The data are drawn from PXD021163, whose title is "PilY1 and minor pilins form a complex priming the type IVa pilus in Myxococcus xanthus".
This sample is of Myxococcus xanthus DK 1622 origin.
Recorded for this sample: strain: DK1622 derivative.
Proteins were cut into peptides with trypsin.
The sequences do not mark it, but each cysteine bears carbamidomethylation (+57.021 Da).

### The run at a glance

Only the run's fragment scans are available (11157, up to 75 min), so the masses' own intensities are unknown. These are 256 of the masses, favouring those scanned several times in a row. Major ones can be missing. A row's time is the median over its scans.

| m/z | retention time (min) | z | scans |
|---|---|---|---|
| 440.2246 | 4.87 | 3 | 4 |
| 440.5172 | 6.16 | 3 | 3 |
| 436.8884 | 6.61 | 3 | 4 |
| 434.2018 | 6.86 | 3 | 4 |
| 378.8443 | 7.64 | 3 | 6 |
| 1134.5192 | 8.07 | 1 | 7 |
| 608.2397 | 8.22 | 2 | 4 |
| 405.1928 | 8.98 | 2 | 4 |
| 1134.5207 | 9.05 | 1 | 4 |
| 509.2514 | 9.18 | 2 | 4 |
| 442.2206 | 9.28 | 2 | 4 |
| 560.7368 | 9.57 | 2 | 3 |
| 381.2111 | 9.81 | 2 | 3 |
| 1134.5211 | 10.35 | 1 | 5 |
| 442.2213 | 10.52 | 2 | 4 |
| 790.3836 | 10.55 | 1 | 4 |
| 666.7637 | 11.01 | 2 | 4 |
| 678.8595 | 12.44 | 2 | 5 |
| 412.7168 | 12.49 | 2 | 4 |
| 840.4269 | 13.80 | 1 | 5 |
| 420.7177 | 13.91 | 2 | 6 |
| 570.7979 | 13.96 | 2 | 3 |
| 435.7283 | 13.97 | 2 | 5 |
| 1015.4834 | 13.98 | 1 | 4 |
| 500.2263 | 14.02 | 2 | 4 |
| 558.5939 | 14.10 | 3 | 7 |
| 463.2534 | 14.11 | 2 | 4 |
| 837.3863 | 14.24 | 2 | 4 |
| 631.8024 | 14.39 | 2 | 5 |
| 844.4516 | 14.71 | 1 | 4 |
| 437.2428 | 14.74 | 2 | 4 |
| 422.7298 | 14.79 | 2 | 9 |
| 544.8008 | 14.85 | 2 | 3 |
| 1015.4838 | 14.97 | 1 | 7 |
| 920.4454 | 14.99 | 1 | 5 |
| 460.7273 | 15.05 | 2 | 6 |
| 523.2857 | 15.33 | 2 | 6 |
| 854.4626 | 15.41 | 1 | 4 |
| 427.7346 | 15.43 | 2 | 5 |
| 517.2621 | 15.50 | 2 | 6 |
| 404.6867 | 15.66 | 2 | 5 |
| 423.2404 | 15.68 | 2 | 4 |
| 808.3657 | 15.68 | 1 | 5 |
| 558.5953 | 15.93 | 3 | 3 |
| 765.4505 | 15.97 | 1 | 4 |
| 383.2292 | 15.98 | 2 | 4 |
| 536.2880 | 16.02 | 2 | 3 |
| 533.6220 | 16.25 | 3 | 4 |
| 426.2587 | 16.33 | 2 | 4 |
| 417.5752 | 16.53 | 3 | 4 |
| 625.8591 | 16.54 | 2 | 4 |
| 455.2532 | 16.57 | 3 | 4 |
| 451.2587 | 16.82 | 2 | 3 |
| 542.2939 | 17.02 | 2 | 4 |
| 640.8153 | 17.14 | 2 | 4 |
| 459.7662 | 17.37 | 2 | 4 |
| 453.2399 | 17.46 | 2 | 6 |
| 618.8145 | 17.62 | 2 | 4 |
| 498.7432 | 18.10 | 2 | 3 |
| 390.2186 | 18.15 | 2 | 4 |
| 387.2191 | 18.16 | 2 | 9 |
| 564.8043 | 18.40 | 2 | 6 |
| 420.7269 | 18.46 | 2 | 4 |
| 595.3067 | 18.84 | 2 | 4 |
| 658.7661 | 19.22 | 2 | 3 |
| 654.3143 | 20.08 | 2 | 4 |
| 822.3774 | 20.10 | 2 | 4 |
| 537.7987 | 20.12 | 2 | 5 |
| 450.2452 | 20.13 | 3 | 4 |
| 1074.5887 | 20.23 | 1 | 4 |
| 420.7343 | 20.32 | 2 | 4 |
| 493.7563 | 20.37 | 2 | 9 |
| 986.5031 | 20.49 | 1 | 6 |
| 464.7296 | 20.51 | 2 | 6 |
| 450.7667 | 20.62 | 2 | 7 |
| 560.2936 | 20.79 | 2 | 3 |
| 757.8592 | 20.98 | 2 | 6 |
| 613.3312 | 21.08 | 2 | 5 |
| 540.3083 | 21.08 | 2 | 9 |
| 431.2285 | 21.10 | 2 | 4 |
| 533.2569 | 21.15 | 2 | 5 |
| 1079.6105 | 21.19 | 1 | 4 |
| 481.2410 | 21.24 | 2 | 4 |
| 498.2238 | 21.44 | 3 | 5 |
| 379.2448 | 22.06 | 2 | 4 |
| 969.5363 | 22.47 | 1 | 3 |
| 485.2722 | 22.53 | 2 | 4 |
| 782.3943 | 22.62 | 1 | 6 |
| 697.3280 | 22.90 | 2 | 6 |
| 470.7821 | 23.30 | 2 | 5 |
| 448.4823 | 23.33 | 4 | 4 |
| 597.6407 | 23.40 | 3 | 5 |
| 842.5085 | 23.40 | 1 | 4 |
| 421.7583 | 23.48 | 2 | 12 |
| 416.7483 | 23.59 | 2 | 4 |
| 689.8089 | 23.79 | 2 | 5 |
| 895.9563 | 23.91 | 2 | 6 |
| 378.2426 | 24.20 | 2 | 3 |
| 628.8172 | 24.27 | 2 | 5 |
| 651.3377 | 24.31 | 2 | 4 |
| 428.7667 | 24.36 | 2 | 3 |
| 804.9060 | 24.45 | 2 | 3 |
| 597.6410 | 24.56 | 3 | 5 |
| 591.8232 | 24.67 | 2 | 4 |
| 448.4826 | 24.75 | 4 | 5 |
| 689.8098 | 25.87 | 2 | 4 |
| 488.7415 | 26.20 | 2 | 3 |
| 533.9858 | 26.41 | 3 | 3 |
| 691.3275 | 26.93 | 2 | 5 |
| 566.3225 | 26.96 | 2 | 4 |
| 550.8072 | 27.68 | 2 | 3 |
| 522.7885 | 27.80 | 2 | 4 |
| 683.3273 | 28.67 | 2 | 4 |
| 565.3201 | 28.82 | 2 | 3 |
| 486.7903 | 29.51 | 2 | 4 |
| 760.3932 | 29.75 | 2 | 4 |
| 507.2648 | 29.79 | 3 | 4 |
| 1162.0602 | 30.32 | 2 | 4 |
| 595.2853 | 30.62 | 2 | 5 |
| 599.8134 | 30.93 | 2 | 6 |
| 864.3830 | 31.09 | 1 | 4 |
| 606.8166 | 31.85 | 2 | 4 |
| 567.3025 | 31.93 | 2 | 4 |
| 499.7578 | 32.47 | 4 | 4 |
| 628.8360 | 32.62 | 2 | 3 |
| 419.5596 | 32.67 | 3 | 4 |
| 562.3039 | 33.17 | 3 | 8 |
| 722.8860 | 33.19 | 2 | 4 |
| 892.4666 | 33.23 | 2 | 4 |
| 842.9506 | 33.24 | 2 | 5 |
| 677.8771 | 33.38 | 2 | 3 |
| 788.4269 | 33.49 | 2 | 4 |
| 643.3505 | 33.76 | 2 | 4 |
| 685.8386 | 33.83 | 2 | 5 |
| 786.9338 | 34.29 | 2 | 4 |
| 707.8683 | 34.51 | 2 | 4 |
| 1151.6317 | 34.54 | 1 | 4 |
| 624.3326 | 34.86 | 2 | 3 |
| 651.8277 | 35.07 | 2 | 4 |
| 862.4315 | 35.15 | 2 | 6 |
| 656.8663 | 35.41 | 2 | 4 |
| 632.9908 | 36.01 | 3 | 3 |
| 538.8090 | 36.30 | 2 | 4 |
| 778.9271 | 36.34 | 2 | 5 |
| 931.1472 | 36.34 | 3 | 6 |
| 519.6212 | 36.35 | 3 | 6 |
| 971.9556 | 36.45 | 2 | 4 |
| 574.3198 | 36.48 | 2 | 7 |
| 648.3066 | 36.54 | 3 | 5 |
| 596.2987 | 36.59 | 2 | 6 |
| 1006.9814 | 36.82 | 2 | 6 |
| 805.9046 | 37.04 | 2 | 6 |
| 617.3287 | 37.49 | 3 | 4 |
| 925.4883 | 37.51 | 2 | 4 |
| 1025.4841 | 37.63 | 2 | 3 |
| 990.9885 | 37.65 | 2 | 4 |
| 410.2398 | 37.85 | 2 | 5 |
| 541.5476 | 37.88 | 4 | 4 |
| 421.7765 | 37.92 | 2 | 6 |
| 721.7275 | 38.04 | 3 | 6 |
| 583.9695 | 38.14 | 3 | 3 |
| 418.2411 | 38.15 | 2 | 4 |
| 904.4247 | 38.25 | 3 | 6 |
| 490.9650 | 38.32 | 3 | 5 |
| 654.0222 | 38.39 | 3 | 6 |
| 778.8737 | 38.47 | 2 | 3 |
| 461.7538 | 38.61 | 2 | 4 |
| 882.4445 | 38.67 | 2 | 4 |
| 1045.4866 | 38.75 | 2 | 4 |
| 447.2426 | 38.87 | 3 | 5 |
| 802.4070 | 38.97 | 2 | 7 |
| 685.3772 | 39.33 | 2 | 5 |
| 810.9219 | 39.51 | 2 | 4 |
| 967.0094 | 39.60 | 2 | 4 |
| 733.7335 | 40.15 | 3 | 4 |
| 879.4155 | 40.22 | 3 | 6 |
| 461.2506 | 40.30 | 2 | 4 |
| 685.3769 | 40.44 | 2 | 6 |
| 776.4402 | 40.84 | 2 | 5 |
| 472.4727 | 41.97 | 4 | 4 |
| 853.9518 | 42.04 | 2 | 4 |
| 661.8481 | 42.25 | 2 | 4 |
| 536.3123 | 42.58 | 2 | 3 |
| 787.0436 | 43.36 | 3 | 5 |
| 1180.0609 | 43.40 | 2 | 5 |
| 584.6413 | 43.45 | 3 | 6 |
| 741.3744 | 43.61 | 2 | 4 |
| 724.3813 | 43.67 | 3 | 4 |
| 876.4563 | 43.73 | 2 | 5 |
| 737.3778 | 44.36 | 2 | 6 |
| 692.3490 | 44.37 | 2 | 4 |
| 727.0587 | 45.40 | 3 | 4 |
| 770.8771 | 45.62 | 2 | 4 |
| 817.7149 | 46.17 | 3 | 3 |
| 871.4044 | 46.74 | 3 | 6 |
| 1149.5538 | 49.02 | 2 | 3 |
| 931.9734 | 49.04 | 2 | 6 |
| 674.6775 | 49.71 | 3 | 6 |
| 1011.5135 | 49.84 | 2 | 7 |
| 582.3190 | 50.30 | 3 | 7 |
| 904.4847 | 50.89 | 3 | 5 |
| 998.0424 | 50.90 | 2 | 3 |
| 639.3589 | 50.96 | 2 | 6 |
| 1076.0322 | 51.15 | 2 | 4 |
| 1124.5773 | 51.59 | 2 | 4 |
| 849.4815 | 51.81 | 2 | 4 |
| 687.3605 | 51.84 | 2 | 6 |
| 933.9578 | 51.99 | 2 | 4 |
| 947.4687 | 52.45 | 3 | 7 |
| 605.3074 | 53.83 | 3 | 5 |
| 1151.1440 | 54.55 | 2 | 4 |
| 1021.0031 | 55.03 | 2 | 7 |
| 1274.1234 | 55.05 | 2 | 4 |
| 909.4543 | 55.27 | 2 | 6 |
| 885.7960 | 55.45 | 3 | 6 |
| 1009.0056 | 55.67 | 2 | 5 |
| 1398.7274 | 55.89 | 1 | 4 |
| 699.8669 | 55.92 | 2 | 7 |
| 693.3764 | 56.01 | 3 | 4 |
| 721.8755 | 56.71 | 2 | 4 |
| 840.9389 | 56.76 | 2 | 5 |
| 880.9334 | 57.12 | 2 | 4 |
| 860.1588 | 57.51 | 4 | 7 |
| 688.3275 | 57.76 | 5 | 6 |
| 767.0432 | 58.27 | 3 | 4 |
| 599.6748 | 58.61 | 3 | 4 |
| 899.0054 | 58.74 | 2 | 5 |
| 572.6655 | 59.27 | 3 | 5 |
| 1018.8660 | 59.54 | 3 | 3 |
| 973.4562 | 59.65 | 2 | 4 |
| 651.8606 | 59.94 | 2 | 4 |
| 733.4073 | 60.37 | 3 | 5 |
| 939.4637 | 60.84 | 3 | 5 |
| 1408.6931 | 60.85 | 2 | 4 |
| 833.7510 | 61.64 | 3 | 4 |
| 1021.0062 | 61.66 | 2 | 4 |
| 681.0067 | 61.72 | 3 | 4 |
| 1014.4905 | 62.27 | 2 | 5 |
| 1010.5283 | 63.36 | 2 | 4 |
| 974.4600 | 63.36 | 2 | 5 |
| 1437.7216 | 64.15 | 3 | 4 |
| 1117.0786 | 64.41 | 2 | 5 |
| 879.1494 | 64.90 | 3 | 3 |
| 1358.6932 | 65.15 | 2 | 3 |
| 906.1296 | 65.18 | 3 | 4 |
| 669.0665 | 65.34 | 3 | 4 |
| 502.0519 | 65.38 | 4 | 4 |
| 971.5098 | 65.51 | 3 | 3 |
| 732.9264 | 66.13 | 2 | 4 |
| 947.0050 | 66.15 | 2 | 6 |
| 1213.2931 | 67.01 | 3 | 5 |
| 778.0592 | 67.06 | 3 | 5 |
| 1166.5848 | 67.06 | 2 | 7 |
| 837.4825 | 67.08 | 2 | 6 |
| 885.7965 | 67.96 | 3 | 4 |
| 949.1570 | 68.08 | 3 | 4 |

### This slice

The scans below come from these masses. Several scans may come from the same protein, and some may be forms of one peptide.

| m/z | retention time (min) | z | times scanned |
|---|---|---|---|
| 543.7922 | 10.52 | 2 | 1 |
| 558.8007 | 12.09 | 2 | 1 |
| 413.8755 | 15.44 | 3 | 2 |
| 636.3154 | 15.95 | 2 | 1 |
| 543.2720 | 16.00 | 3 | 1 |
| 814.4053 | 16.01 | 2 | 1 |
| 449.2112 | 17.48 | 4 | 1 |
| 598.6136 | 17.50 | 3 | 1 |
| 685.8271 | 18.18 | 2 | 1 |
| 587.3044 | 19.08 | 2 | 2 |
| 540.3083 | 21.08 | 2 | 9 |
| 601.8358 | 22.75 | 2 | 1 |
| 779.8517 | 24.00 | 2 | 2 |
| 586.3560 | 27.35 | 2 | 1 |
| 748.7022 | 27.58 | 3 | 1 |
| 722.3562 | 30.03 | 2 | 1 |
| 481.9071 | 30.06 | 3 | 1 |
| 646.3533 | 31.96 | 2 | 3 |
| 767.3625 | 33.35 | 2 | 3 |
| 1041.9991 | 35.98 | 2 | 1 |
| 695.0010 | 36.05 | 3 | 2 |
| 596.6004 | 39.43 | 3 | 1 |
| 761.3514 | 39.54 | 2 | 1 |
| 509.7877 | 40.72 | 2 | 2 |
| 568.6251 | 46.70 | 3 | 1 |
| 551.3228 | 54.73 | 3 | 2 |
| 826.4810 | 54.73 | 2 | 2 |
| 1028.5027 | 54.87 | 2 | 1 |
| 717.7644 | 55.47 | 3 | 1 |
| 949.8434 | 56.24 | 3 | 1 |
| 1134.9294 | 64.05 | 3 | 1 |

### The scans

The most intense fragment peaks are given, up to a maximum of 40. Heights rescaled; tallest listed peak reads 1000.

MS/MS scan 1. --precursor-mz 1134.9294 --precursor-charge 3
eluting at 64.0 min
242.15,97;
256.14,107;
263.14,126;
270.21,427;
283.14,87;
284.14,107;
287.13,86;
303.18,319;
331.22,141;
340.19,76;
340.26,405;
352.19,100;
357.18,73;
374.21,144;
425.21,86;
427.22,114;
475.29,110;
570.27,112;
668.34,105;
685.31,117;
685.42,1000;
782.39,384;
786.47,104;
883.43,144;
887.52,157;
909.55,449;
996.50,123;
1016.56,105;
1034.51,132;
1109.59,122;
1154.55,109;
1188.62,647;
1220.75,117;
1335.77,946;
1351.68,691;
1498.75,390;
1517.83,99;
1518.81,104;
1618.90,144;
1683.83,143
Candidate: LLLLQDGRPLTDPWTGQFYGDETTPLTNLK
Reliability: highly likely
From: TonB dependent receptor (MXAN_4559, Q1D3P6)
Assignments: 475.29: y4, 685.42: y6, 786.47: y7, 887.52: y8, 1016.56: y9, 1188.62: y11, 1351.68: y12, 1498.75: y13, 1683.83: y15, 1034.51: y18 2+, 340.26: b3, 909.55: b8, 1220.75: b11, 1335.77: b12, 1618.90: b14, 242.15: int. LQ, 256.14: int. PW-CO, 284.14: int. PW, 287.13: int. TGQ, 427.22: int. PLTD, 570.27: int. PWTGQ

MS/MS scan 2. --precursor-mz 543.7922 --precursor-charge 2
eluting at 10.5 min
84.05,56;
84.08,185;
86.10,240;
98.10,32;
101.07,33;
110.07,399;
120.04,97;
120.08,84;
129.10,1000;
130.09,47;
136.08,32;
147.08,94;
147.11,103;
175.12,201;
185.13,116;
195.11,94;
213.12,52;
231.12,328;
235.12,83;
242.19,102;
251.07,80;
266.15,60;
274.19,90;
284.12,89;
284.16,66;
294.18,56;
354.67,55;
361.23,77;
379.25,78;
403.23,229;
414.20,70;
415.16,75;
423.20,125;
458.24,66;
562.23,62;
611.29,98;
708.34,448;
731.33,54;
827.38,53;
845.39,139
Candidate: IKHPGEMFK
Reliability: almost certain
From: Small ribosomal subunit protein bS1 (rpsA, Q1D5U8)
Assignments: 147.11: y1, 294.18: y2, 611.29: y5, 708.34: y6, 354.67: y6 2+, 845.39: y7, 423.20: y7 2+, 242.19: b2, 379.25: b3, 129.10: y1-H2O, 130.09: y1-NH3, 827.38: y7-H2O, 414.20: y7-H2O 2+, 361.23: b3-H2O, 284.12: int. PGE, 415.16: int. PGEM, 562.23: int. PGEMF, 84.05: E-H2O immonium, 84.08: K-NH3 immonium, 86.10: L/I immonium, 110.07: H immonium, 120.08: F immonium

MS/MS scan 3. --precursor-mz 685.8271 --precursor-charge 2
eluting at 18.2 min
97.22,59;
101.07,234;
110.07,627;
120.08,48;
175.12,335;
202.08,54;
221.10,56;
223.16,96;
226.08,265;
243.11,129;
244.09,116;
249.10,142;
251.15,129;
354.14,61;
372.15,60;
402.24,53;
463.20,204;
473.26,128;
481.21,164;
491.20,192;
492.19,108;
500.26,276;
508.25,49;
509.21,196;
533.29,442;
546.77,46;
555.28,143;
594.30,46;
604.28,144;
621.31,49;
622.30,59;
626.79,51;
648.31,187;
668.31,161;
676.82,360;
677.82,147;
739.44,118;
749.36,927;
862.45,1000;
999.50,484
Candidate: ENQHLTDMNLR
Reliability: almost certain
From: NADH dehydrogenase I, M subunit (MXAN_1081, Q1DDD2)
Assignments: 175.12: y1, 402.24: y3, 533.29: y4, 648.31: y5, 749.36: y6, 862.45: y7, 999.50: y8, 500.26: y8 2+, 621.31: y10 2+, 244.09: b2, 372.15: b3, 509.21: b4, 622.30: b5, 555.28: y9-H2O 2+, 226.08: b2-H2O, 354.14: b3-H2O, 491.20: b4-H2O, 492.19: b4-NH3, 604.28: b5-H2O, 481.21: a4, 594.30: a5, 676.82: p-H2O 2+, 223.16: int. HL-CO, 243.11: int. NQ, 251.15: int. HL, 101.07: Q immonium, 110.07: H immonium

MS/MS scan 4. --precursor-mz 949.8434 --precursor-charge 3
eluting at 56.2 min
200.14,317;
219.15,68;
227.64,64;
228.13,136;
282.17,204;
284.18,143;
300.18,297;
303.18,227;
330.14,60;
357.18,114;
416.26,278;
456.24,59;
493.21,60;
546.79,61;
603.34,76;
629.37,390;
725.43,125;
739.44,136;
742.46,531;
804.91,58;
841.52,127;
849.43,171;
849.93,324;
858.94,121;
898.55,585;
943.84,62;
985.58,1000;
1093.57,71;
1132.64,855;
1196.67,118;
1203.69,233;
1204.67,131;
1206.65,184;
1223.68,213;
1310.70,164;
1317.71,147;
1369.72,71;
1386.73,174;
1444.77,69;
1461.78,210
Candidate: QVEVIRGPGSSLYGSNAFSGVINVIQR
Reliability: almost certain
From: TonB dependent receptor (MXAN_4559, Q1D3P6)
Assignments: 303.18: y2, 416.26: y3, 629.37: y5, 742.46: y6, 841.52: y7, 898.55: y8, 985.58: y9, 1132.64: y10, 1203.69: y11, 1461.78: y14, 1310.70: y25 2+, 228.13: b2, 357.18: b3, 456.24: b4, 725.43: b6, 1223.68: b12, 1386.73: b13, 1444.77: y14-NH3, 1093.57: b11-NH3, 546.79: b11-H2O 2+, 1206.65: b12-NH3, 603.34: b12-H2O 2+, 1369.72: b13-NH3, 849.43: b17-H2O 2+, 849.93: b17-NH3 2+, 200.14: a2, 943.84: p-H2O 3+, 330.14: int. GSNA

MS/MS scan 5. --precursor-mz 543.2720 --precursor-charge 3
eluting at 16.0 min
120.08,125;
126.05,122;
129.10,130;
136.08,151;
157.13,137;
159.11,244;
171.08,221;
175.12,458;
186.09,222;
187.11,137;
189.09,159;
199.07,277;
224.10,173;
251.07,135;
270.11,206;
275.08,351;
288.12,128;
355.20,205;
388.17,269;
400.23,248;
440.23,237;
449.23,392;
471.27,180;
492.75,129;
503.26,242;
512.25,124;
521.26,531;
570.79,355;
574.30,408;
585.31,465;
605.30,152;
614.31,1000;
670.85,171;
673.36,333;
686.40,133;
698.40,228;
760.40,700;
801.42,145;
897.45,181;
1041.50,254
Candidate: ESALSVGSHSVAAQER
Reliability: almost certain
From: Hemagglutinin (MXAN_0411, Q1DF91)
Assignments: 175.12: y1, 503.26: y4, 574.30: y5, 673.36: y6, 760.40: y7, 897.45: y8, 449.23: y8 2+, 492.75: y9 2+, 1041.50: y10, 521.26: y10 2+, 570.79: y11 2+, 614.31: y12 2+, 670.85: y13 2+, 288.12: b3, 440.23: y8-H2O 2+, 512.25: y10-H2O 2+, 605.30: y12-H2O 2+, 199.07: b2-H2O, 270.11: b3-H2O, 189.09: a2, 159.11: int. SV-CO, 187.11: int. SV

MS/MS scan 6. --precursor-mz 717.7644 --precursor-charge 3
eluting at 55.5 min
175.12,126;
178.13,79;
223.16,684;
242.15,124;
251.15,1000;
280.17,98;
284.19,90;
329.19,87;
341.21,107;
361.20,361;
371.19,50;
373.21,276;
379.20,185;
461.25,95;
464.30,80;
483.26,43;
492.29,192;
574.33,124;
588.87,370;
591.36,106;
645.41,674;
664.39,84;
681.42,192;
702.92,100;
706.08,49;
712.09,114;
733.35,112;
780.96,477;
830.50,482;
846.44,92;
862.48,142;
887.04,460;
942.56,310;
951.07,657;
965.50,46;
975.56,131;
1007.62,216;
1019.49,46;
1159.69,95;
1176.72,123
Candidate: HLQIVGVDIPLSVVPVRPGR
Reliability: almost certain
From: HPr kinase/phosphorylase (hprK, Q1CY36)
Assignments: 175.12: y1, 329.19: y3, 681.42: y6, 341.21: y6 2+, 1176.72: y11, 588.87: y11 2+, 645.41: y12 2+, 702.92: y13 2+, 780.96: y15 2+, 830.50: y16 2+, 887.04: y17 2+, 951.07: y18 2+, 1007.62: y19 2+, 251.15: b2, 379.20: b3, 492.29: b4, 591.36: b5, 862.48: b8, 975.56: b9, 664.39: y6-NH3, 1159.69: y11-NH3, 942.56: y18-NH3 2+, 361.20: b3-H2O, 574.33: b5-NH3, 223.16: a2, 464.30: a4, 712.09: p-NH3 3+, 242.15: int. LQ, 371.19: int. VGVD

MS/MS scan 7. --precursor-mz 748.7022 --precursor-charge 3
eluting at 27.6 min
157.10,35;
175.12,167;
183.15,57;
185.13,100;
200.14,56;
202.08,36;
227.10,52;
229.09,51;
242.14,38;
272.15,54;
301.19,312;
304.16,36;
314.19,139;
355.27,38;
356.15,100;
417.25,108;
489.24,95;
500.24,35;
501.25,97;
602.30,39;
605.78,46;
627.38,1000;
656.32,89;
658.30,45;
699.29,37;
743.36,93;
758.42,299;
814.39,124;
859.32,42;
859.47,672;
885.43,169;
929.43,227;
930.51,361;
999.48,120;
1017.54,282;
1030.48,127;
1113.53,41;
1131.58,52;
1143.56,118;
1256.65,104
Candidate: KATPEESAANNNSATMPILER
Reliability: almost certain
From: Adventurous gliding motility protein AgmO (agmO, Q1D9B6)
Assignments: 175.12: y1, 304.16: y2, 417.25: y3, 627.38: y5, 314.19: y5 2+, 758.42: y6, 859.47: y7, 930.51: y8, 1017.54: y9, 1131.58: y10, 200.14: b2, 301.19: b3, 656.32: b6, 743.36: b7, 814.39: b8, 885.43: b9, 999.48: b10, 500.24: b10 2+, 1113.53: b11, 605.78: b12-NH3 2+, 202.08: int. NS, 227.10: int. PE, 229.09: int. NN, 356.15: int. PEE

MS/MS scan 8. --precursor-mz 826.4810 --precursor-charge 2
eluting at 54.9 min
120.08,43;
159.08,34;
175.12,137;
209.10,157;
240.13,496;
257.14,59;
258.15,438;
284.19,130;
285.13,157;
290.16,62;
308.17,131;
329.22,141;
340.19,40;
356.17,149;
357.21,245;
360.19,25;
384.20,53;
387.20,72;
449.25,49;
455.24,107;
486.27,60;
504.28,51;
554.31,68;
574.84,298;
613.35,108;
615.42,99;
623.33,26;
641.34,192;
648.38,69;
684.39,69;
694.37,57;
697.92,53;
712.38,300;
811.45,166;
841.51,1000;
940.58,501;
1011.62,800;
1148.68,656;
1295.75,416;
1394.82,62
Candidate: ASVVFHAVPELLTLR
Reliability: almost certain
From: TonB dependent receptor (MXAN_4559, Q1D3P6)
Assignments: 175.12: y1, 615.42: y5, 841.51: y7, 940.58: y8, 1011.62: y9, 1148.68: y10, 574.84: y10 2+, 1295.75: y11, 648.38: y11 2+, 1394.82: y12, 697.92: y12 2+, 159.08: b2, 258.15: b3, 357.21: b4, 504.28: b5, 641.34: b6, 712.38: b7, 811.45: b8, 240.13: b3-H2O, 486.27: b5-H2O, 623.33: b6-H2O, 694.37: b7-H2O, 329.22: a4, 613.35: a6, 684.39: a7, 209.10: int. HA, 257.14: int. FH-CO, 285.13: int. FH, 308.17: int. HAV, 340.19: int. PEL, 356.17: int. FHA, 384.20: int. VFH, 455.24: int. VFHA, 120.08: F immonium

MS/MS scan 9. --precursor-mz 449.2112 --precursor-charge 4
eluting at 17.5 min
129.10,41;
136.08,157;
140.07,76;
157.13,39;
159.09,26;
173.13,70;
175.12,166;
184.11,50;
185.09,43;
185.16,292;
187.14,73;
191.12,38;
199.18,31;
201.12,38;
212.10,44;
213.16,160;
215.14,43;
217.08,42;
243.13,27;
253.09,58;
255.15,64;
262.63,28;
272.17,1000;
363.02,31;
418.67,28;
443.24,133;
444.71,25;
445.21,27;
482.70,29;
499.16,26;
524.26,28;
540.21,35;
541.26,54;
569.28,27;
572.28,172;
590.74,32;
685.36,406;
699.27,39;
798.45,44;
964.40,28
Candidate: QTLTDAGHTVMDHDPR
Reliability: about even
From: ABC3 transporter permease C-terminal domain-containing protein (MXAN_2428, Q1D9M5), if the peptide is right
Assignments: 175.12: y1, 272.17: y2, 524.26: y4, 262.63: y4 2+, 255.15: y2-NH3, 212.10: b2-H2O, 541.26: b5-H2O, 569.28: b11-H2O 2+, 444.71: p-H2O 4+, 499.16: int. MDHD

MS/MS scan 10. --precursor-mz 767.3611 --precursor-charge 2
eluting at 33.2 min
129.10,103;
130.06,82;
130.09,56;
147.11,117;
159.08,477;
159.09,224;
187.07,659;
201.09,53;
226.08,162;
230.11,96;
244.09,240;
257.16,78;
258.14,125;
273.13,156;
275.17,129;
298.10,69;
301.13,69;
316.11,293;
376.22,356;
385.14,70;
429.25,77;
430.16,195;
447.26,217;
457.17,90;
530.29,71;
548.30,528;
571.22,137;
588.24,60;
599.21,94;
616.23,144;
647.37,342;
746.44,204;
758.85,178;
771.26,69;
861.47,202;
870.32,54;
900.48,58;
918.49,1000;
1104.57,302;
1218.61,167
Candidate: DAENWGDVVTATQK
Reliability: almost certain
From: Lipoprotein (MXAN_4900, Q1D2R6)
Assignments: 147.11: y1, 275.17: y2, 376.22: y3, 447.26: y4, 548.30: y5, 647.37: y6, 746.44: y7, 861.47: y8, 918.49: y9, 1104.57: y10, 1218.61: y11, 187.07: b2, 316.11: b3, 430.16: b4, 616.23: b5, 129.10: y1-H2O, 130.09: y1-NH3, 257.16: y2-H2O, 258.14: y2-NH3, 429.25: y4-H2O, 530.29: y5-H2O, 900.48: y9-H2O, 298.10: b3-H2O, 599.21: b5-NH3, 771.26: b7-NH3, 870.32: b8-NH3, 159.08: a2, 588.24: a5, 758.85: p-NH3 2+, 201.09: int. AE, 226.08: int. EN-H2O, 230.11: int. TQ, 244.09: int. EN, 273.13: int. NW-CO, 301.13: int. NW, 159.09: W immonium

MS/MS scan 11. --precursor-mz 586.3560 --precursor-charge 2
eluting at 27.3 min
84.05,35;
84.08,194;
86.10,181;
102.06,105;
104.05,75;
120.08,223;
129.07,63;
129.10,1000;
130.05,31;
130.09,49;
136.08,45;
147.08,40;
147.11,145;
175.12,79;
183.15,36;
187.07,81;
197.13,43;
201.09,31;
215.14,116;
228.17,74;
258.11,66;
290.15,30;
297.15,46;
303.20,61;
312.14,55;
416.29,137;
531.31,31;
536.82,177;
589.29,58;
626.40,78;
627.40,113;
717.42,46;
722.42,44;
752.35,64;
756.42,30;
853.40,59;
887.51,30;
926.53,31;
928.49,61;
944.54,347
Candidate: VKGGLSVDIGVK
Reliability: almost certain
From: Small ribosomal subunit protein bS1 (rpsA, Q1D5U8)
Assignments: 147.11: y1, 303.20: y3, 416.29: y4, 531.31: y5, 717.42: y7, 887.51: y9, 944.54: y10, 536.82: y11 2+, 228.17: b2, 756.42: b8, 926.53: b10, 129.10: y1-H2O, 130.09: y1-NH3, 84.08: K-NH3 immonium, 86.10: L/I immonium

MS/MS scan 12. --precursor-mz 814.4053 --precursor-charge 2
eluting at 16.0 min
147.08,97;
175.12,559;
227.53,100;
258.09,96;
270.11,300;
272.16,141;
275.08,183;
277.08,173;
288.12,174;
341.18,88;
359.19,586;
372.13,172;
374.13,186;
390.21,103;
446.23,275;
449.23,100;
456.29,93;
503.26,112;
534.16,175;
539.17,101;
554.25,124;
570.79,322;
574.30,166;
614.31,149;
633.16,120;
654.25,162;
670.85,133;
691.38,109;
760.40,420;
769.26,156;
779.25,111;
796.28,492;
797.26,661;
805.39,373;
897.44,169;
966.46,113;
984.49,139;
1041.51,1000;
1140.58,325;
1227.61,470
The same neutral mass as scan 5, at another charge and at about the same time. The peaks in common include that scan's y4, y5, y7, y8 2+, y10, y11 2+, y12 2+ and y13 2+.
Candidate: ESALSVGSHSVAAQER
Reliability: almost certain
From: Hemagglutinin (MXAN_0411, Q1DF91)
Assignments: 175.12: y1, 503.26: y4, 574.30: y5, 760.40: y7, 449.23: y8 2+, 984.49: y9, 1041.51: y10, 1140.58: y11, 570.79: y11 2+, 1227.61: y12, 614.31: y12 2+, 670.85: y13 2+, 288.12: b3, 270.11: b3-H2O, 272.16: int. SAL, 359.19: int. SALS

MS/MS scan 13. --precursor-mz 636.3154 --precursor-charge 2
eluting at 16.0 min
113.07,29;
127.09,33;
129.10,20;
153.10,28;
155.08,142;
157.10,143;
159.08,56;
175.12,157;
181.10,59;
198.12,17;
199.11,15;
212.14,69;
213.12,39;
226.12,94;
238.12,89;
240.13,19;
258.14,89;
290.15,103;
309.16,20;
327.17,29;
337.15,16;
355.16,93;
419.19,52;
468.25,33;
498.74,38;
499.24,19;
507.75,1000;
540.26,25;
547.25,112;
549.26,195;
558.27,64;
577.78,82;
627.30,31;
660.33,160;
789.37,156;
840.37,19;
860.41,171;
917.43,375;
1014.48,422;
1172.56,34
Candidate: VGTPGAELQEDR
Reliability: almost certain
From: NADH dehydrogenase I, M subunit (MXAN_1081, Q1DDD2)
Assignments: 175.12: y1, 290.15: y2, 419.19: y3, 547.25: y4, 660.33: y5, 789.37: y6, 860.41: y7, 917.43: y8, 1014.48: y9, 507.75: y9 2+, 558.27: y10 2+, 1172.56: y11, 157.10: b2, 258.14: b3, 498.74: y9-H2O 2+, 499.24: y9-NH3 2+, 549.26: y10-H2O 2+, 577.78: y11-H2O 2+, 240.13: b3-H2O, 129.10: a2, 127.09: int. PG-CO, 155.08: int. PG, 159.08: int. GT, 181.10: int. TP-H2O, 199.11: int. TP, 226.12: int. PGA, 327.17: int. TPGA, 355.16: int. PGAE, 468.25: int. PGAEL

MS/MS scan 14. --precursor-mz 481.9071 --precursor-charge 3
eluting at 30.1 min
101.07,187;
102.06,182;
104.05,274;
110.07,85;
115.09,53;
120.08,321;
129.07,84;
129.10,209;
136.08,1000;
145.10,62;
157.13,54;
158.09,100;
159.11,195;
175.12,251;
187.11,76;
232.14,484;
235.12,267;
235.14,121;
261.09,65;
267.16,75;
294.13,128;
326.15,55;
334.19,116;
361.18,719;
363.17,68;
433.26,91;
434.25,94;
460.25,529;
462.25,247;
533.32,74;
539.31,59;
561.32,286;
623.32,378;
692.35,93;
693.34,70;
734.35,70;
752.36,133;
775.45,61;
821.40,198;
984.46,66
Candidate: GAPHVVMEYVEGR
Reliability: almost certain
From: Serine/threonine protein kinase (MXAN_7371, Q1CVU5)
Assignments: 175.12: y1, 232.14: y2, 361.18: y3, 460.25: y4, 623.32: y5, 752.36: y6, 129.07: b2, 363.17: b4, 462.25: b5, 561.32: b6, 692.35: b7, 821.40: b8, 984.46: b9, 158.09: y1-NH3, 734.35: y6-H2O, 101.07: a2, 434.25: a5, 533.32: a6, 235.12: int. PH, 261.09: int. ME, 334.19: int. PHV, 433.26: int. PHVV, 102.06: E immonium, 104.05: M immonium, 110.07: H immonium, 136.08: Y immonium

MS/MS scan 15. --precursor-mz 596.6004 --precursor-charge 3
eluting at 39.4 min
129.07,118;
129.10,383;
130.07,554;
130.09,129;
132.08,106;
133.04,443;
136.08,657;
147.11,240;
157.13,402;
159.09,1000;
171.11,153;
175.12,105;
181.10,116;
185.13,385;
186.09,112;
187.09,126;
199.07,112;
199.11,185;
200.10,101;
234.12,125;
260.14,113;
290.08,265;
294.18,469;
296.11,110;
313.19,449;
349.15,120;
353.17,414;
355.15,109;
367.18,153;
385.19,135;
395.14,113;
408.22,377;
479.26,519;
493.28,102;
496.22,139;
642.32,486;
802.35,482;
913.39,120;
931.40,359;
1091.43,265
Candidate: LAQPTWCECYANFK
Reliability: almost certain
From: Lipoprotein (MXAN_4900, Q1D2R6)
Assignments: 147.11: y1, 294.18: y2, 408.22: y3, 479.26: y4, 642.32: y5, 802.35: y6, 931.40: y7, 1091.43: y8, 185.13: b2, 313.19: b3, 129.10: y1-H2O, 130.09: y1-NH3, 913.39: y7-H2O, 493.28: b5-H2O, 157.13: a2, 171.11: int. PT-CO, 181.10: int. PT-H2O, 186.09: int. AN, 199.11: int. PT, 200.10: int. AQ, 290.08: int. CE, 349.15: int. YAN, 367.18: int. PTW-H2O, 385.19: int. PTW, 395.14: int. CYA, 496.22: int. YANF, 133.04: C(cam) immonium, 136.08: Y immonium, 159.09: W immonium

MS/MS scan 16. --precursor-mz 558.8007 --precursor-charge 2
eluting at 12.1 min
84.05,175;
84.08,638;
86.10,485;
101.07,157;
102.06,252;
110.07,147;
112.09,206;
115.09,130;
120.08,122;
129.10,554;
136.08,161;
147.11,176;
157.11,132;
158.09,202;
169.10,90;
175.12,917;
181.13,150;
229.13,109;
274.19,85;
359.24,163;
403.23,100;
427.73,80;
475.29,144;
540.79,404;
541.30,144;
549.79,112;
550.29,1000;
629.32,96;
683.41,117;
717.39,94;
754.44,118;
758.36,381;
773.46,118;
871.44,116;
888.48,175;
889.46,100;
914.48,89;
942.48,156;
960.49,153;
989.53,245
Candidate: RAQAAMELAR
Reliability: almost certain
From: Methyl accepting chemotaxis protein (mcp, Q1D8X3)
Assignments: 175.12: y1, 359.24: y3, 889.46: y8, 960.49: y9, 629.32: b6, 758.36: b7, 871.44: b8, 942.48: b9, 157.11: y1-H2O, 158.09: y1-NH3, 229.13: y2-NH3, 914.48: a9, 550.29: p-NH3 2+, 84.05: E-H2O immonium, 86.10: L/I immonium, 101.07: Q immonium, 102.06: E immonium, 112.09: R-NH3 immonium

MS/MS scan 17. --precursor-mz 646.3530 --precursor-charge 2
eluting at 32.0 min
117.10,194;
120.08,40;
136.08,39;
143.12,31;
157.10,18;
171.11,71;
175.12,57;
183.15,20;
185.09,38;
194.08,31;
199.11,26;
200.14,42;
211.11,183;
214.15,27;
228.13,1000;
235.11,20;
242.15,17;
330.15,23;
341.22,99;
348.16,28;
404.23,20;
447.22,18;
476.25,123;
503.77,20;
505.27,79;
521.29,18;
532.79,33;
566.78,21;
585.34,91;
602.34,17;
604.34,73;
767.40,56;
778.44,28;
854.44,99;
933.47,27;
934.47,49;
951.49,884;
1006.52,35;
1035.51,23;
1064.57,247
Candidate: VQLPSYVTASAR
Reliability: almost certain
From: TonB dependent receptor (MXAN_4559, Q1D3P6)
Assignments: 175.12: y1, 404.23: y4, 505.27: y5, 604.34: y6, 767.40: y7, 854.44: y8, 951.49: y9, 476.25: y9 2+, 1064.57: y10, 532.79: y10 2+, 228.13: b2, 341.22: b3, 933.47: y9-H2O, 934.47: y9-NH3, 211.11: b2-NH3, 200.14: a2, 157.10: int. PS-CO, 185.09: int. PS, 214.15: int. QL-CO, 242.15: int. QL, 330.15: int. PSY-H2O, 348.16: int. PSY, 447.22: int. PSYV, 136.08: Y immonium

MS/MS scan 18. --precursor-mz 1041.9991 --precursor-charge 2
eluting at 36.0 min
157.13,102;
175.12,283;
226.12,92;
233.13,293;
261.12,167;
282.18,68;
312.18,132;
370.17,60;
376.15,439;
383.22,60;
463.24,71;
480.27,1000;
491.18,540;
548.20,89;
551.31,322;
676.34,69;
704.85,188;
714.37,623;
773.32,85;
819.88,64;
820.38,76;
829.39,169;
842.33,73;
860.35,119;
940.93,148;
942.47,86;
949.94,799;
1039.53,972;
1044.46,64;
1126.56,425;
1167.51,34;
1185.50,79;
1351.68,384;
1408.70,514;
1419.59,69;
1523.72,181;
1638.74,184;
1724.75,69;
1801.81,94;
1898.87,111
Candidate: ALPYDDGPQSPLDYAPAHR
Reliability: almost certain
From: TonB dependent receptor (MXAN_4559, Q1D3P6)
Assignments: 175.12: y1, 312.18: y2, 383.22: y3, 480.27: y4, 551.31: y5, 714.37: y6, 829.39: y7, 1039.53: y9, 1126.56: y10, 1351.68: y12, 676.34: y12 2+, 1408.70: y13, 704.85: y13 2+, 1523.72: y14, 1638.74: y15, 819.88: y15 2+, 1801.81: y16, 1898.87: y17, 949.94: y17 2+, 282.18: b3, 1044.46: b10, 463.24: y4-NH3, 940.93: y17-H2O 2+, 157.13: a2, 226.12: int. PQ, 233.13: int. PY-CO, 261.12: int. PY, 370.17: int. GPQS, 376.15: int. PYD, 491.18: int. PYDD, 548.20: int. PYDDG, 820.38: y15 2+ 13C

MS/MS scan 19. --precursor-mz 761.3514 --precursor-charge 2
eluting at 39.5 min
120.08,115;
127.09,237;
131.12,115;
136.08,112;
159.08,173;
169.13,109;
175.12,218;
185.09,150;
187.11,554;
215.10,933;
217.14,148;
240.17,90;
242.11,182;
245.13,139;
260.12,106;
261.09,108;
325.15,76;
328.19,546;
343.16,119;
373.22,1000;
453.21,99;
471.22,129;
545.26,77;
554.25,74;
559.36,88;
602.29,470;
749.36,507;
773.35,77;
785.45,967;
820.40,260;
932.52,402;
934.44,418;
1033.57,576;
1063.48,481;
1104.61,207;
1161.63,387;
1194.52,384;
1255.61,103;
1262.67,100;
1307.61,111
Candidate: DVLMENAFGGDPTR
Reliability: almost certain
From: TonB dependent receptor (MXAN_4559, Q1D3P6)
Assignments: 175.12: y1, 373.22: y3, 545.26: y5, 602.29: y6, 749.36: y7, 820.40: y8, 934.44: y9, 1063.48: y10, 1194.52: y11, 1307.61: y12, 215.10: b2, 328.19: b3, 773.35: b7, 471.22: y4-NH3, 187.11: a2, 217.14: int. LM-CO, 245.13: int. LM, 261.09: int. ME, 120.08: F immonium
Another precursor seems to contribute: TGTTGATFPEALTVR [z=2] - 159.08: b2, 260.12: b3, 559.36: y5, 785.45: y7, 932.52: y8, 1033.57: y9, 1104.61: y10, 1161.63: y11, 1262.67: y12

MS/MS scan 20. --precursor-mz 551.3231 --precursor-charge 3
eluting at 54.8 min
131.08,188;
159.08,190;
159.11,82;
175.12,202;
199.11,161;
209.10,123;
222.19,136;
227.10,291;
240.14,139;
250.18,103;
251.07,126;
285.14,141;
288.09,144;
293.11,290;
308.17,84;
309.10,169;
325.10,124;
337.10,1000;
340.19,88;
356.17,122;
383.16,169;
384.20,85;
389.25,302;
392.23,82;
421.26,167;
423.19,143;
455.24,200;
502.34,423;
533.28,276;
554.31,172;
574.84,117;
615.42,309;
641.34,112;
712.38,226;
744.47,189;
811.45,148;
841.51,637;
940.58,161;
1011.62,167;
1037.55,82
Same neutral mass as scan 8, in a different charge state and at about the same time. Recurring here: that scan's b7, b8, y1, y5, y7, y8, y9 and y10 2+.
Candidate: ASVVFHAVPELLTLR
Reliability: almost certain
From: TonB dependent receptor (MXAN_4559, Q1D3P6)
Assignments: 175.12: y1, 389.25: y3, 502.34: y4, 615.42: y5, 744.47: y6, 841.51: y7, 421.26: y7 2+, 940.58: y8, 1011.62: y9, 574.84: y10 2+, 159.08: b2, 641.34: b6, 712.38: b7, 811.45: b8, 1037.55: b10, 240.14: b3-H2O, 131.08: a2, 199.11: int. PE-CO, 209.10: int. HA, 227.10: int. PE, 285.14: int. FH, 308.17: int. HAV, 340.19: int. PEL, 356.17: int. FHA, 384.20: int. VFH, 455.24: int. VFHA

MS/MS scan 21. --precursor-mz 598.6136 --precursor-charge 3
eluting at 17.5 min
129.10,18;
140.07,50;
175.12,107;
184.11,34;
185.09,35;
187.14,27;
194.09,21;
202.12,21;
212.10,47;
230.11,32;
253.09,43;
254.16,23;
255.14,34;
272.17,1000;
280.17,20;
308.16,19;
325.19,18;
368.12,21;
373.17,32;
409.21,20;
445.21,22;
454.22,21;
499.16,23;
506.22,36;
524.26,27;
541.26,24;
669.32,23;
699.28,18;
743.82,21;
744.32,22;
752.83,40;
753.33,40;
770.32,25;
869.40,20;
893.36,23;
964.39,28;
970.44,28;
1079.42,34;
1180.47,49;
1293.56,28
Candidate: QTLTDAGHTVMDHDPR
Reliability: highly likely
From: ABC3 transporter permease C-terminal domain-containing protein (MXAN_2428, Q1D9M5)
Assignments: 175.12: y1, 272.17: y2, 524.26: y4, 770.32: y6, 869.40: y7, 970.44: y8, 230.11: b2, 254.16: y2-H2O, 255.14: y2-NH3, 212.10: b2-H2O, 325.19: b3-H2O, 541.26: b5-H2O, 669.32: b7-H2O, 454.22: b9-H2O 2+, 752.83: b14-H2O 2+, 753.33: b14-NH3 2+, 202.12: a2, 253.09: int. DH, 368.12: int. DHD, 499.16: int. MDHD

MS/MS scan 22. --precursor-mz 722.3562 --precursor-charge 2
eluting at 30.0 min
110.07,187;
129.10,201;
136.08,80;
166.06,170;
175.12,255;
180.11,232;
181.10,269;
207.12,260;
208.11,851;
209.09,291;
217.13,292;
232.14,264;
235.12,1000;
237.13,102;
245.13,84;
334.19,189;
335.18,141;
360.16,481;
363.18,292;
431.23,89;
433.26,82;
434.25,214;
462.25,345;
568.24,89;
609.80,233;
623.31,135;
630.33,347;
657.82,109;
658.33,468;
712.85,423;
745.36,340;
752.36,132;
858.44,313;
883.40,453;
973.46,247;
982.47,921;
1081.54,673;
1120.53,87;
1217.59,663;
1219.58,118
The same neutral mass as scan 14, in a different charge state and at about the same time. The peaks in common include scan 14's b4, b5, y1, y2, y5 and y6.
Candidate: GAPHVVMEYVEGR
Reliability: almost certain
From: Serine/threonine protein kinase (MXAN_7371, Q1CVU5)
Assignments: 175.12: y1, 232.14: y2, 623.31: y5, 752.36: y6, 883.40: y7, 982.47: y8, 1081.54: y9, 609.80: y10 2+, 658.33: y11 2+, 363.18: b4, 462.25: b5, 208.11: b3-H2O, 335.18: a4, 434.25: a5, 207.12: int. PH-CO, 235.12: int. PH, 237.13: int. HV, 334.19: int. PHV, 360.16: int. VME, 433.26: int. PHVV, 110.07: H immonium, 136.08: Y immonium

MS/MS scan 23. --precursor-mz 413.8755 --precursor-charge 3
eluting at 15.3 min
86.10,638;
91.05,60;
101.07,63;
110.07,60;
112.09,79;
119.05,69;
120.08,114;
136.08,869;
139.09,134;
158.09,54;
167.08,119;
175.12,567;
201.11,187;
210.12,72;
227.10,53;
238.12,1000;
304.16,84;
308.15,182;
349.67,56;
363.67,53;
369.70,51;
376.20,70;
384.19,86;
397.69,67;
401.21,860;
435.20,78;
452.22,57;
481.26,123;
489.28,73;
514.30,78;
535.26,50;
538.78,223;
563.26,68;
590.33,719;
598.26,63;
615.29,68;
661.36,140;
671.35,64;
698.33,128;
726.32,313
Candidate: YDRYQIPER
Reliability: almost certain
From: TonB dependent receptor (MXAN_4559, Q1D3P6)
Assignments: 175.12: y1, 304.16: y2, 401.21: y3, 201.11: y3 2+, 514.30: y4, 481.26: y7 2+, 538.78: y8 2+, 435.20: b3, 598.26: b4, 726.32: b5, 363.67: b5 2+, 158.09: y1-NH3, 384.19: y3-NH3, 698.33: a5, 227.10: int. PE, 563.26: int. DRYQ, 86.10: L/I immonium, 101.07: Q immonium, 112.09: R-NH3 immonium, 136.08: Y immonium

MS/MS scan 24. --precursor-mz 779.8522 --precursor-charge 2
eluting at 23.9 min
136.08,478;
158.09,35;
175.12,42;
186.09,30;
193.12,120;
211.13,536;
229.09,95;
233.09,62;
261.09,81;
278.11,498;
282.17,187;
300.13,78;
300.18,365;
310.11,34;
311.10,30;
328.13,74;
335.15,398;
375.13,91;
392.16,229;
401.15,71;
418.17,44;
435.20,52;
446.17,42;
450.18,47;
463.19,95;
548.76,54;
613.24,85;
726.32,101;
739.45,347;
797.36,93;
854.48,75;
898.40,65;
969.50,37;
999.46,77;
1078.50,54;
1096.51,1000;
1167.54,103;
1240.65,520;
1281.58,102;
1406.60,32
Candidate: YNNAPTTALYDCR
Reliability: highly likely
From: Matrix-associated zinc metalloprotease FibA (fibA, Q1CZD2)
Assignments: 175.12: y1, 335.15: y2, 450.18: y3, 613.24: y4, 726.32: y5, 797.36: y6, 898.40: y7, 999.46: y8, 1096.51: y9, 548.76: y9 2+, 1167.54: y10, 1281.58: y11, 278.11: b2, 392.16: b3, 463.19: b4, 158.09: y1-NH3, 1078.50: y9-H2O, 261.09: b2-NH3, 375.13: b3-NH3, 446.17: b4-NH3, 435.20: a4, 186.09: int. NA, 229.09: int. NN, 300.13: int. NNA, 136.08: Y immonium

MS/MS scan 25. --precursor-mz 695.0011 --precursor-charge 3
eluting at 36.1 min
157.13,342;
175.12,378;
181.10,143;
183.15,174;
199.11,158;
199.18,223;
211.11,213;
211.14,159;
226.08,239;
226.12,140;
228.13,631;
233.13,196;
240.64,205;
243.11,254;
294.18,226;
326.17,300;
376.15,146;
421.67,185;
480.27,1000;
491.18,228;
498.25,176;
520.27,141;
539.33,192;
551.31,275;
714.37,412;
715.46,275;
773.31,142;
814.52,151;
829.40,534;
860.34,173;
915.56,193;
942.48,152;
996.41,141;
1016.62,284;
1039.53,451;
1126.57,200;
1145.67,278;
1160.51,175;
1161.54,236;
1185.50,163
Same neutral mass as scan 18, at another charge and at about the same time. Shared peaks include that scan's y1, y4, y5, y6, y7, y9 and y10.
Candidate: ALPYDDGPQSPLDYAPAHR
Reliability: highly likely
From: TonB dependent receptor (MXAN_4559, Q1D3P6)
Assignments: 175.12: y1, 480.27: y4, 240.64: y4 2+, 551.31: y5, 714.37: y6, 829.40: y7, 942.48: y8, 1039.53: y9, 520.27: y9 2+, 1126.57: y10, 157.13: a2, 326.17: int. PLD, 376.15: int. PYD, 491.18: int. PYDD

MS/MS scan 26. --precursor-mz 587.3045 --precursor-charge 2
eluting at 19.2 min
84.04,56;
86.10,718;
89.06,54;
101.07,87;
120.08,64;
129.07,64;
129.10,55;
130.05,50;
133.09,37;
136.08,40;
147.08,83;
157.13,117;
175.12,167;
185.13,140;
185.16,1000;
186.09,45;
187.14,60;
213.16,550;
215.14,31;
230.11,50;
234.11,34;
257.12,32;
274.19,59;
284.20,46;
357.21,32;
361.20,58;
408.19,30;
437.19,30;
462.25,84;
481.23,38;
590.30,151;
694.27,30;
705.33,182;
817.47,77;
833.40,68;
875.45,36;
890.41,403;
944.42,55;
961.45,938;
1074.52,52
Candidate: VLAGQDQTWR
Reliability: almost certain
From: TonB dependent receptor (MXAN_4559, Q1D3P6)
Assignments: 175.12: y1, 361.20: y2, 462.25: y3, 590.30: y4, 705.33: y5, 833.40: y6, 890.41: y7, 961.45: y8, 481.23: y8 2+, 1074.52: y9, 213.16: b2, 284.20: b3, 408.19: y6-H2O 2+, 437.19: y7-NH3 2+, 944.42: y8-NH3, 185.16: a2, 129.07: int. AG, 157.13: int. LA-CO, 185.13: int. LA, 186.09: int. GQ, 230.11: int. QT, 257.12: int. AGQ, 84.04: Q-NH3 immonium, 86.10: L/I immonium, 101.07: Q immonium

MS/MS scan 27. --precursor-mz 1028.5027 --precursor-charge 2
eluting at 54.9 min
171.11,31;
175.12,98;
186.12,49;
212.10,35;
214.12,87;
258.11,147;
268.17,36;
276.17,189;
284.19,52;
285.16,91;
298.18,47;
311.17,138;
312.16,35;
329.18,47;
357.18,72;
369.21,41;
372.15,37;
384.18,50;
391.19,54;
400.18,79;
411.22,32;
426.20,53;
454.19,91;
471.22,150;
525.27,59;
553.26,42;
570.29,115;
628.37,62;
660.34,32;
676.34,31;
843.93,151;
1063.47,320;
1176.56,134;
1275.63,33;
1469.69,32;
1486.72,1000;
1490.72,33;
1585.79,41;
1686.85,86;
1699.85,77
Candidate: ADAVNVPNVLPELSMDDTR
Reliability: almost certain
From: TonB dependent receptor (MXAN_4559, Q1D3P6)
Assignments: 175.12: y1, 276.17: y2, 391.19: y3, 1063.47: y9, 1176.56: y10, 1275.63: y11, 1486.72: y13, 1585.79: y14, 1699.85: y15, 258.11: b3, 357.18: b4, 471.22: b5, 570.29: b6, 1469.69: y13-NH3, 553.26: b6-NH3, 329.18: a4, 171.11: int. AV, 186.12: int. VN-CO, 212.10: int. PN, 214.12: int. VN, 285.16: int. AVN, 311.17: int. NVP, 400.18: int. DAVN

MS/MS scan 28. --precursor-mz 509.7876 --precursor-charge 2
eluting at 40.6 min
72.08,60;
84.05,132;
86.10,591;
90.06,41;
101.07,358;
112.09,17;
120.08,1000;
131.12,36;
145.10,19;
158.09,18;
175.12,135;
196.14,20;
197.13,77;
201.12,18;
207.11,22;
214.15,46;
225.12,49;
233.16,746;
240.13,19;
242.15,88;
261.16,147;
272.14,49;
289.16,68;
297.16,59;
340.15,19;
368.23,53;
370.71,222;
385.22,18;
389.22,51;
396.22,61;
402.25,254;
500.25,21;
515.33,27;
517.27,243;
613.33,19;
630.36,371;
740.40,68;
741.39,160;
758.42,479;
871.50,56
Candidate: FLQLDLNR
Reliability: almost certain
From: Lipoprotein (MXAN_4900, Q1D2R6)
Assignments: 175.12: y1, 289.16: y2, 402.25: y3, 517.27: y4, 630.36: y5, 758.42: y6, 871.50: y7, 261.16: b2, 389.22: b3, 158.09: y1-NH3, 272.14: y2-NH3, 385.22: y3-NH3, 500.25: y4-NH3, 613.33: y5-NH3, 740.40: y6-H2O, 741.39: y6-NH3, 370.71: y6-H2O 2+, 233.16: a2, 214.15: int. LQ-CO, 242.15: int. LQ, 84.05: Q-NH3 immonium, 86.10: L/I immonium, 101.07: Q immonium, 112.09: R-NH3 immonium, 120.08: F immonium

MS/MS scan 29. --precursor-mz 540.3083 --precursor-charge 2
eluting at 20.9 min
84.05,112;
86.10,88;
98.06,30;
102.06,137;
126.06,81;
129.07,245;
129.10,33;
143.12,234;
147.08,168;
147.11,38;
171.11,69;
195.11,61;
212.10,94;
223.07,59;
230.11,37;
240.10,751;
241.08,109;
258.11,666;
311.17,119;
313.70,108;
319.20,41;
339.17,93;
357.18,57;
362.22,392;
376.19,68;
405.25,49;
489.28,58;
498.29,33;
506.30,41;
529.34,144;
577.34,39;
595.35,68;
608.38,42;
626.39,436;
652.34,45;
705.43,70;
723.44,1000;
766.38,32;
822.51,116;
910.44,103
Candidate: EQVPPPLTAK
Reliability: almost certain
From: Lipoprotein (MXAN_4900, Q1D2R6)
Assignments: 147.11: y1, 319.20: y3, 529.34: y5, 626.39: y6, 313.70: y6 2+, 723.44: y7, 362.22: y7 2+, 822.51: y8, 258.11: b2, 357.18: b3, 129.10: y1-H2O, 608.38: y6-H2O, 705.43: y7-H2O, 240.10: b2-H2O, 241.08: b2-NH3, 339.17: b3-H2O, 102.06: a1, 230.11: a2, 195.11: int. PP, 405.25: int. PPPL, 506.30: int. PPPLT, 577.34: int. PPPLTA, 84.05: E-H2O immonium, 86.10: L/I immonium

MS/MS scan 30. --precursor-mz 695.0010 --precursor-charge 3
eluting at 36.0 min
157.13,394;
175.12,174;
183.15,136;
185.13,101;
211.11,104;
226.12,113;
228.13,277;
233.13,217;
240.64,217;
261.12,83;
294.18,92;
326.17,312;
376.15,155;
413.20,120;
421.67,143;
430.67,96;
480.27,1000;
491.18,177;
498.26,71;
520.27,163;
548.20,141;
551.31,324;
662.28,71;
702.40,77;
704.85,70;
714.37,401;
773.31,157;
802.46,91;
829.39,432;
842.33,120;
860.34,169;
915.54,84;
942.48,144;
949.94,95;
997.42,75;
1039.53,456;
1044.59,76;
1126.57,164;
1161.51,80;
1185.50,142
The same precursor as scan 25 and at about the same time. Shared peaks include that scan's y4 2+, y5, y6, y7, y8, y9, y9 2+ and y10.
Candidate: ALPYDDGPQSPLDYAPAHR
Reliability: almost certain
From: TonB dependent receptor (MXAN_4559, Q1D3P6)
Assignments: 175.12: y1, 480.27: y4, 240.64: y4 2+, 551.31: y5, 714.37: y6, 829.39: y7, 942.48: y8, 1039.53: y9, 520.27: y9 2+, 1126.57: y10, 704.85: y13 2+, 949.94: y17 2+, 185.13: b2, 157.13: a2, 226.12: int. PQ, 233.13: int. PY-CO, 261.12: int. PY, 326.17: int. PLD, 376.15: int. PYD, 413.20: int. SPLD, 491.18: int. PYDD, 548.20: int. PYDDG

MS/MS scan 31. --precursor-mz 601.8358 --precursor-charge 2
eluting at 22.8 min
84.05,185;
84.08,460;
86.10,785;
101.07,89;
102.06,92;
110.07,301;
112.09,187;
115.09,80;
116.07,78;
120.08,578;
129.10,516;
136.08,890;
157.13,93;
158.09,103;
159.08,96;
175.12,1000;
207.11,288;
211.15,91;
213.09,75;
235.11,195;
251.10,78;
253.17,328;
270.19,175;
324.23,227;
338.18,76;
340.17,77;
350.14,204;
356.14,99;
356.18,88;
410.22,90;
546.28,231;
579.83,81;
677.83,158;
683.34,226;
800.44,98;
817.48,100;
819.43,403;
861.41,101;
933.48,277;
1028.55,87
Candidate: LRNPATFVER
Reliability: highly likely
From: Serine/threonine protein kinase (MXAN_7371, Q1CVU5)
Assignments: 175.12: y1, 819.43: y7, 410.22: y7 2+, 933.48: y8, 270.19: b2, 800.44: b7, 1028.55: b9, 158.09: y1-NH3, 253.17: b2-NH3, 84.05: E-H2O immonium, 86.10: L/I immonium, 102.06: E immonium, 112.09: R-NH3 immonium, 120.08: F immonium

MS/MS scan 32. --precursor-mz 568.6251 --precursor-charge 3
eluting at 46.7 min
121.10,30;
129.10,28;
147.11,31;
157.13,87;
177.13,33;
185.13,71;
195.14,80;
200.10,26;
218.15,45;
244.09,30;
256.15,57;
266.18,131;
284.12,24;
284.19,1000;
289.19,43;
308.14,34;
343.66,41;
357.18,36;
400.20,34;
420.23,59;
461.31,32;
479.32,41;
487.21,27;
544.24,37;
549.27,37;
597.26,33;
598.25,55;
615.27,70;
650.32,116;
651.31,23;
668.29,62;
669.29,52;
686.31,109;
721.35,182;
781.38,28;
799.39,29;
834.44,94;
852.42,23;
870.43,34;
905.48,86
Candidate: QATDQAALALATEMAAK
Reliability: almost certain
From: Lipoprotein (MXAN_4900, Q1D2R6)
Assignments: 147.11: y1, 218.15: y2, 289.19: y3, 420.23: y4, 549.27: y5, 650.32: y6, 721.35: y7, 834.44: y8, 905.48: y9, 200.10: b2, 544.24: b5, 615.27: b6, 686.31: b7, 799.39: b8, 870.43: b9, 129.10: y1-H2O, 284.12: b3-NH3, 597.26: b6-H2O, 598.25: b6-NH3, 668.29: b7-H2O, 669.29: b7-NH3, 781.38: b8-H2O, 852.42: b9-H2O, 157.13: int. AL-CO, 185.13: int. AL, 244.09: int. DQ

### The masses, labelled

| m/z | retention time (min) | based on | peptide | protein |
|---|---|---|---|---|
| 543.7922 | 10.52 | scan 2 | IKHPGEMFK | rpsA |
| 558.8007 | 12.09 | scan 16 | RAQAAMELAR | mcp |
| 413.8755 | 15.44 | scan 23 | YDRYQIPER | TonB dependent receptor (Q1D3P6) |
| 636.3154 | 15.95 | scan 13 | VGTPGAELQEDR | NADH dehydrogenase I, M subunit (Q1DDD2) |
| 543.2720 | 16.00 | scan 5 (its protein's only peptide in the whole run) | ESALSVGSHSVAAQER | Hemagglutinin (Q1DF91) (rests on one peptide) |
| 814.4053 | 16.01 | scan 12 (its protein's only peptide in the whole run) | ESALSVGSHSVAAQER | Hemagglutinin (Q1DF91) (rests on one peptide) |
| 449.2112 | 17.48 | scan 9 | QTLTDAGHTVMDHDPR (uncertain) | ABC3 transporter permease C-terminal domain-containing protein (Q1D9M5), if the peptide is right |
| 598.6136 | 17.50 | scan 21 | QTLTDAGHTVMDHDPR | ABC3 transporter permease C-terminal domain-containing protein (Q1D9M5) |
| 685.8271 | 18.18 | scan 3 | ENQHLTDMNLR | NADH dehydrogenase I, M subunit (Q1DDD2) |
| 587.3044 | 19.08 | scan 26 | VLAGQDQTWR | TonB dependent receptor (Q1D3P6) |
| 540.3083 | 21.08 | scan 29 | EQVPPPLTAK | Lipoprotein (Q1D2R6) |
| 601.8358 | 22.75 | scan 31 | LRNPATFVER | Serine/threonine protein kinase (Q1CVU5) |
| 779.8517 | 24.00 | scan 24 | YNNAPTTALYDCR | fibA |
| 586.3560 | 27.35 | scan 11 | VKGGLSVDIGVK | rpsA |
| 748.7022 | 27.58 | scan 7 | KATPEESAANNNSATMPILER | agmO |
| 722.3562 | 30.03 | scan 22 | GAPHVVMEYVEGR | Serine/threonine protein kinase (Q1CVU5) |
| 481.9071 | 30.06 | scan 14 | GAPHVVMEYVEGR | Serine/threonine protein kinase (Q1CVU5) |
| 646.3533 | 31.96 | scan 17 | VQLPSYVTASAR | TonB dependent receptor (Q1D3P6) |
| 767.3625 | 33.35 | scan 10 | DAENWGDVVTATQK | Lipoprotein (Q1D2R6) |
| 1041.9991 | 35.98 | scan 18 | ALPYDDGPQSPLDYAPAHR | TonB dependent receptor (Q1D3P6) |
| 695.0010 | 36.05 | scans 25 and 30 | ALPYDDGPQSPLDYAPAHR | TonB dependent receptor (Q1D3P6) |
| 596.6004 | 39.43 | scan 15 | LAQPTWCECYANFK | Lipoprotein (Q1D2R6) |
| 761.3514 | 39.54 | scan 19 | DVLMENAFGGDPTR | TonB dependent receptor (Q1D3P6) |
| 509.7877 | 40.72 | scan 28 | FLQLDLNR | Lipoprotein (Q1D2R6) |
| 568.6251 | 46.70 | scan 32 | QATDQAALALATEMAAK | Lipoprotein (Q1D2R6) |
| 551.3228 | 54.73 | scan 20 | ASVVFHAVPELLTLR | TonB dependent receptor (Q1D3P6) |
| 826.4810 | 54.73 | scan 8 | ASVVFHAVPELLTLR | TonB dependent receptor (Q1D3P6) |
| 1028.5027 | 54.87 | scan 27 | ADAVNVPNVLPELSMDDTR | TonB dependent receptor (Q1D3P6) |
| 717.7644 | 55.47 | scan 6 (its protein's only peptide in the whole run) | HLQIVGVDIPLSVVPVRPGR | hprK (rests on one peptide) |
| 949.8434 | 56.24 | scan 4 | QVEVIRGPGSSLYGSNAFSGVINVIQR | TonB dependent receptor (Q1D3P6) |
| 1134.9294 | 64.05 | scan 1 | LLLLQDGRPLTDPWTGQFYGDETTPLTNLK | TonB dependent receptor (Q1D3P6) |

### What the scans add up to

- Scans 1, 4, 8, 17, 18, 19, 20, 23, 25, 26, 27 and 30: 9 peptides of TonB dependent receptor (MXAN_4559, Q1D3P6). These scans cover residues 352-408, 426-435, 561-574, 605-623, 649-657, 670-684, 801-819 and 862-873 of its 917 residues.
- Scans 2 and 11: 2 peptides of Small ribosomal subunit protein bS1 (rpsA, Q1D5U8). These scans cover residues 133-144 and 418-426 of its 570 residues.
- Scans 3 and 13: 2 peptides of NADH dehydrogenase I, M subunit (MXAN_1081, Q1DDD2). These scans cover residues 483-493 and 532-543 of its 577 residues.
- Scans 10, 15, 28, 29 and 32: 5 peptides of Lipoprotein (MXAN_4900, Q1D2R6). These scans cover residues 174-197, 270-277 and 339-369 of its 397 residues.
- Scans 14, 22 and 31: 2 peptides of Serine/threonine protein kinase (MXAN_7371, Q1CVU5). These scans cover residues 64-73 and 102-114 of its 458 residues.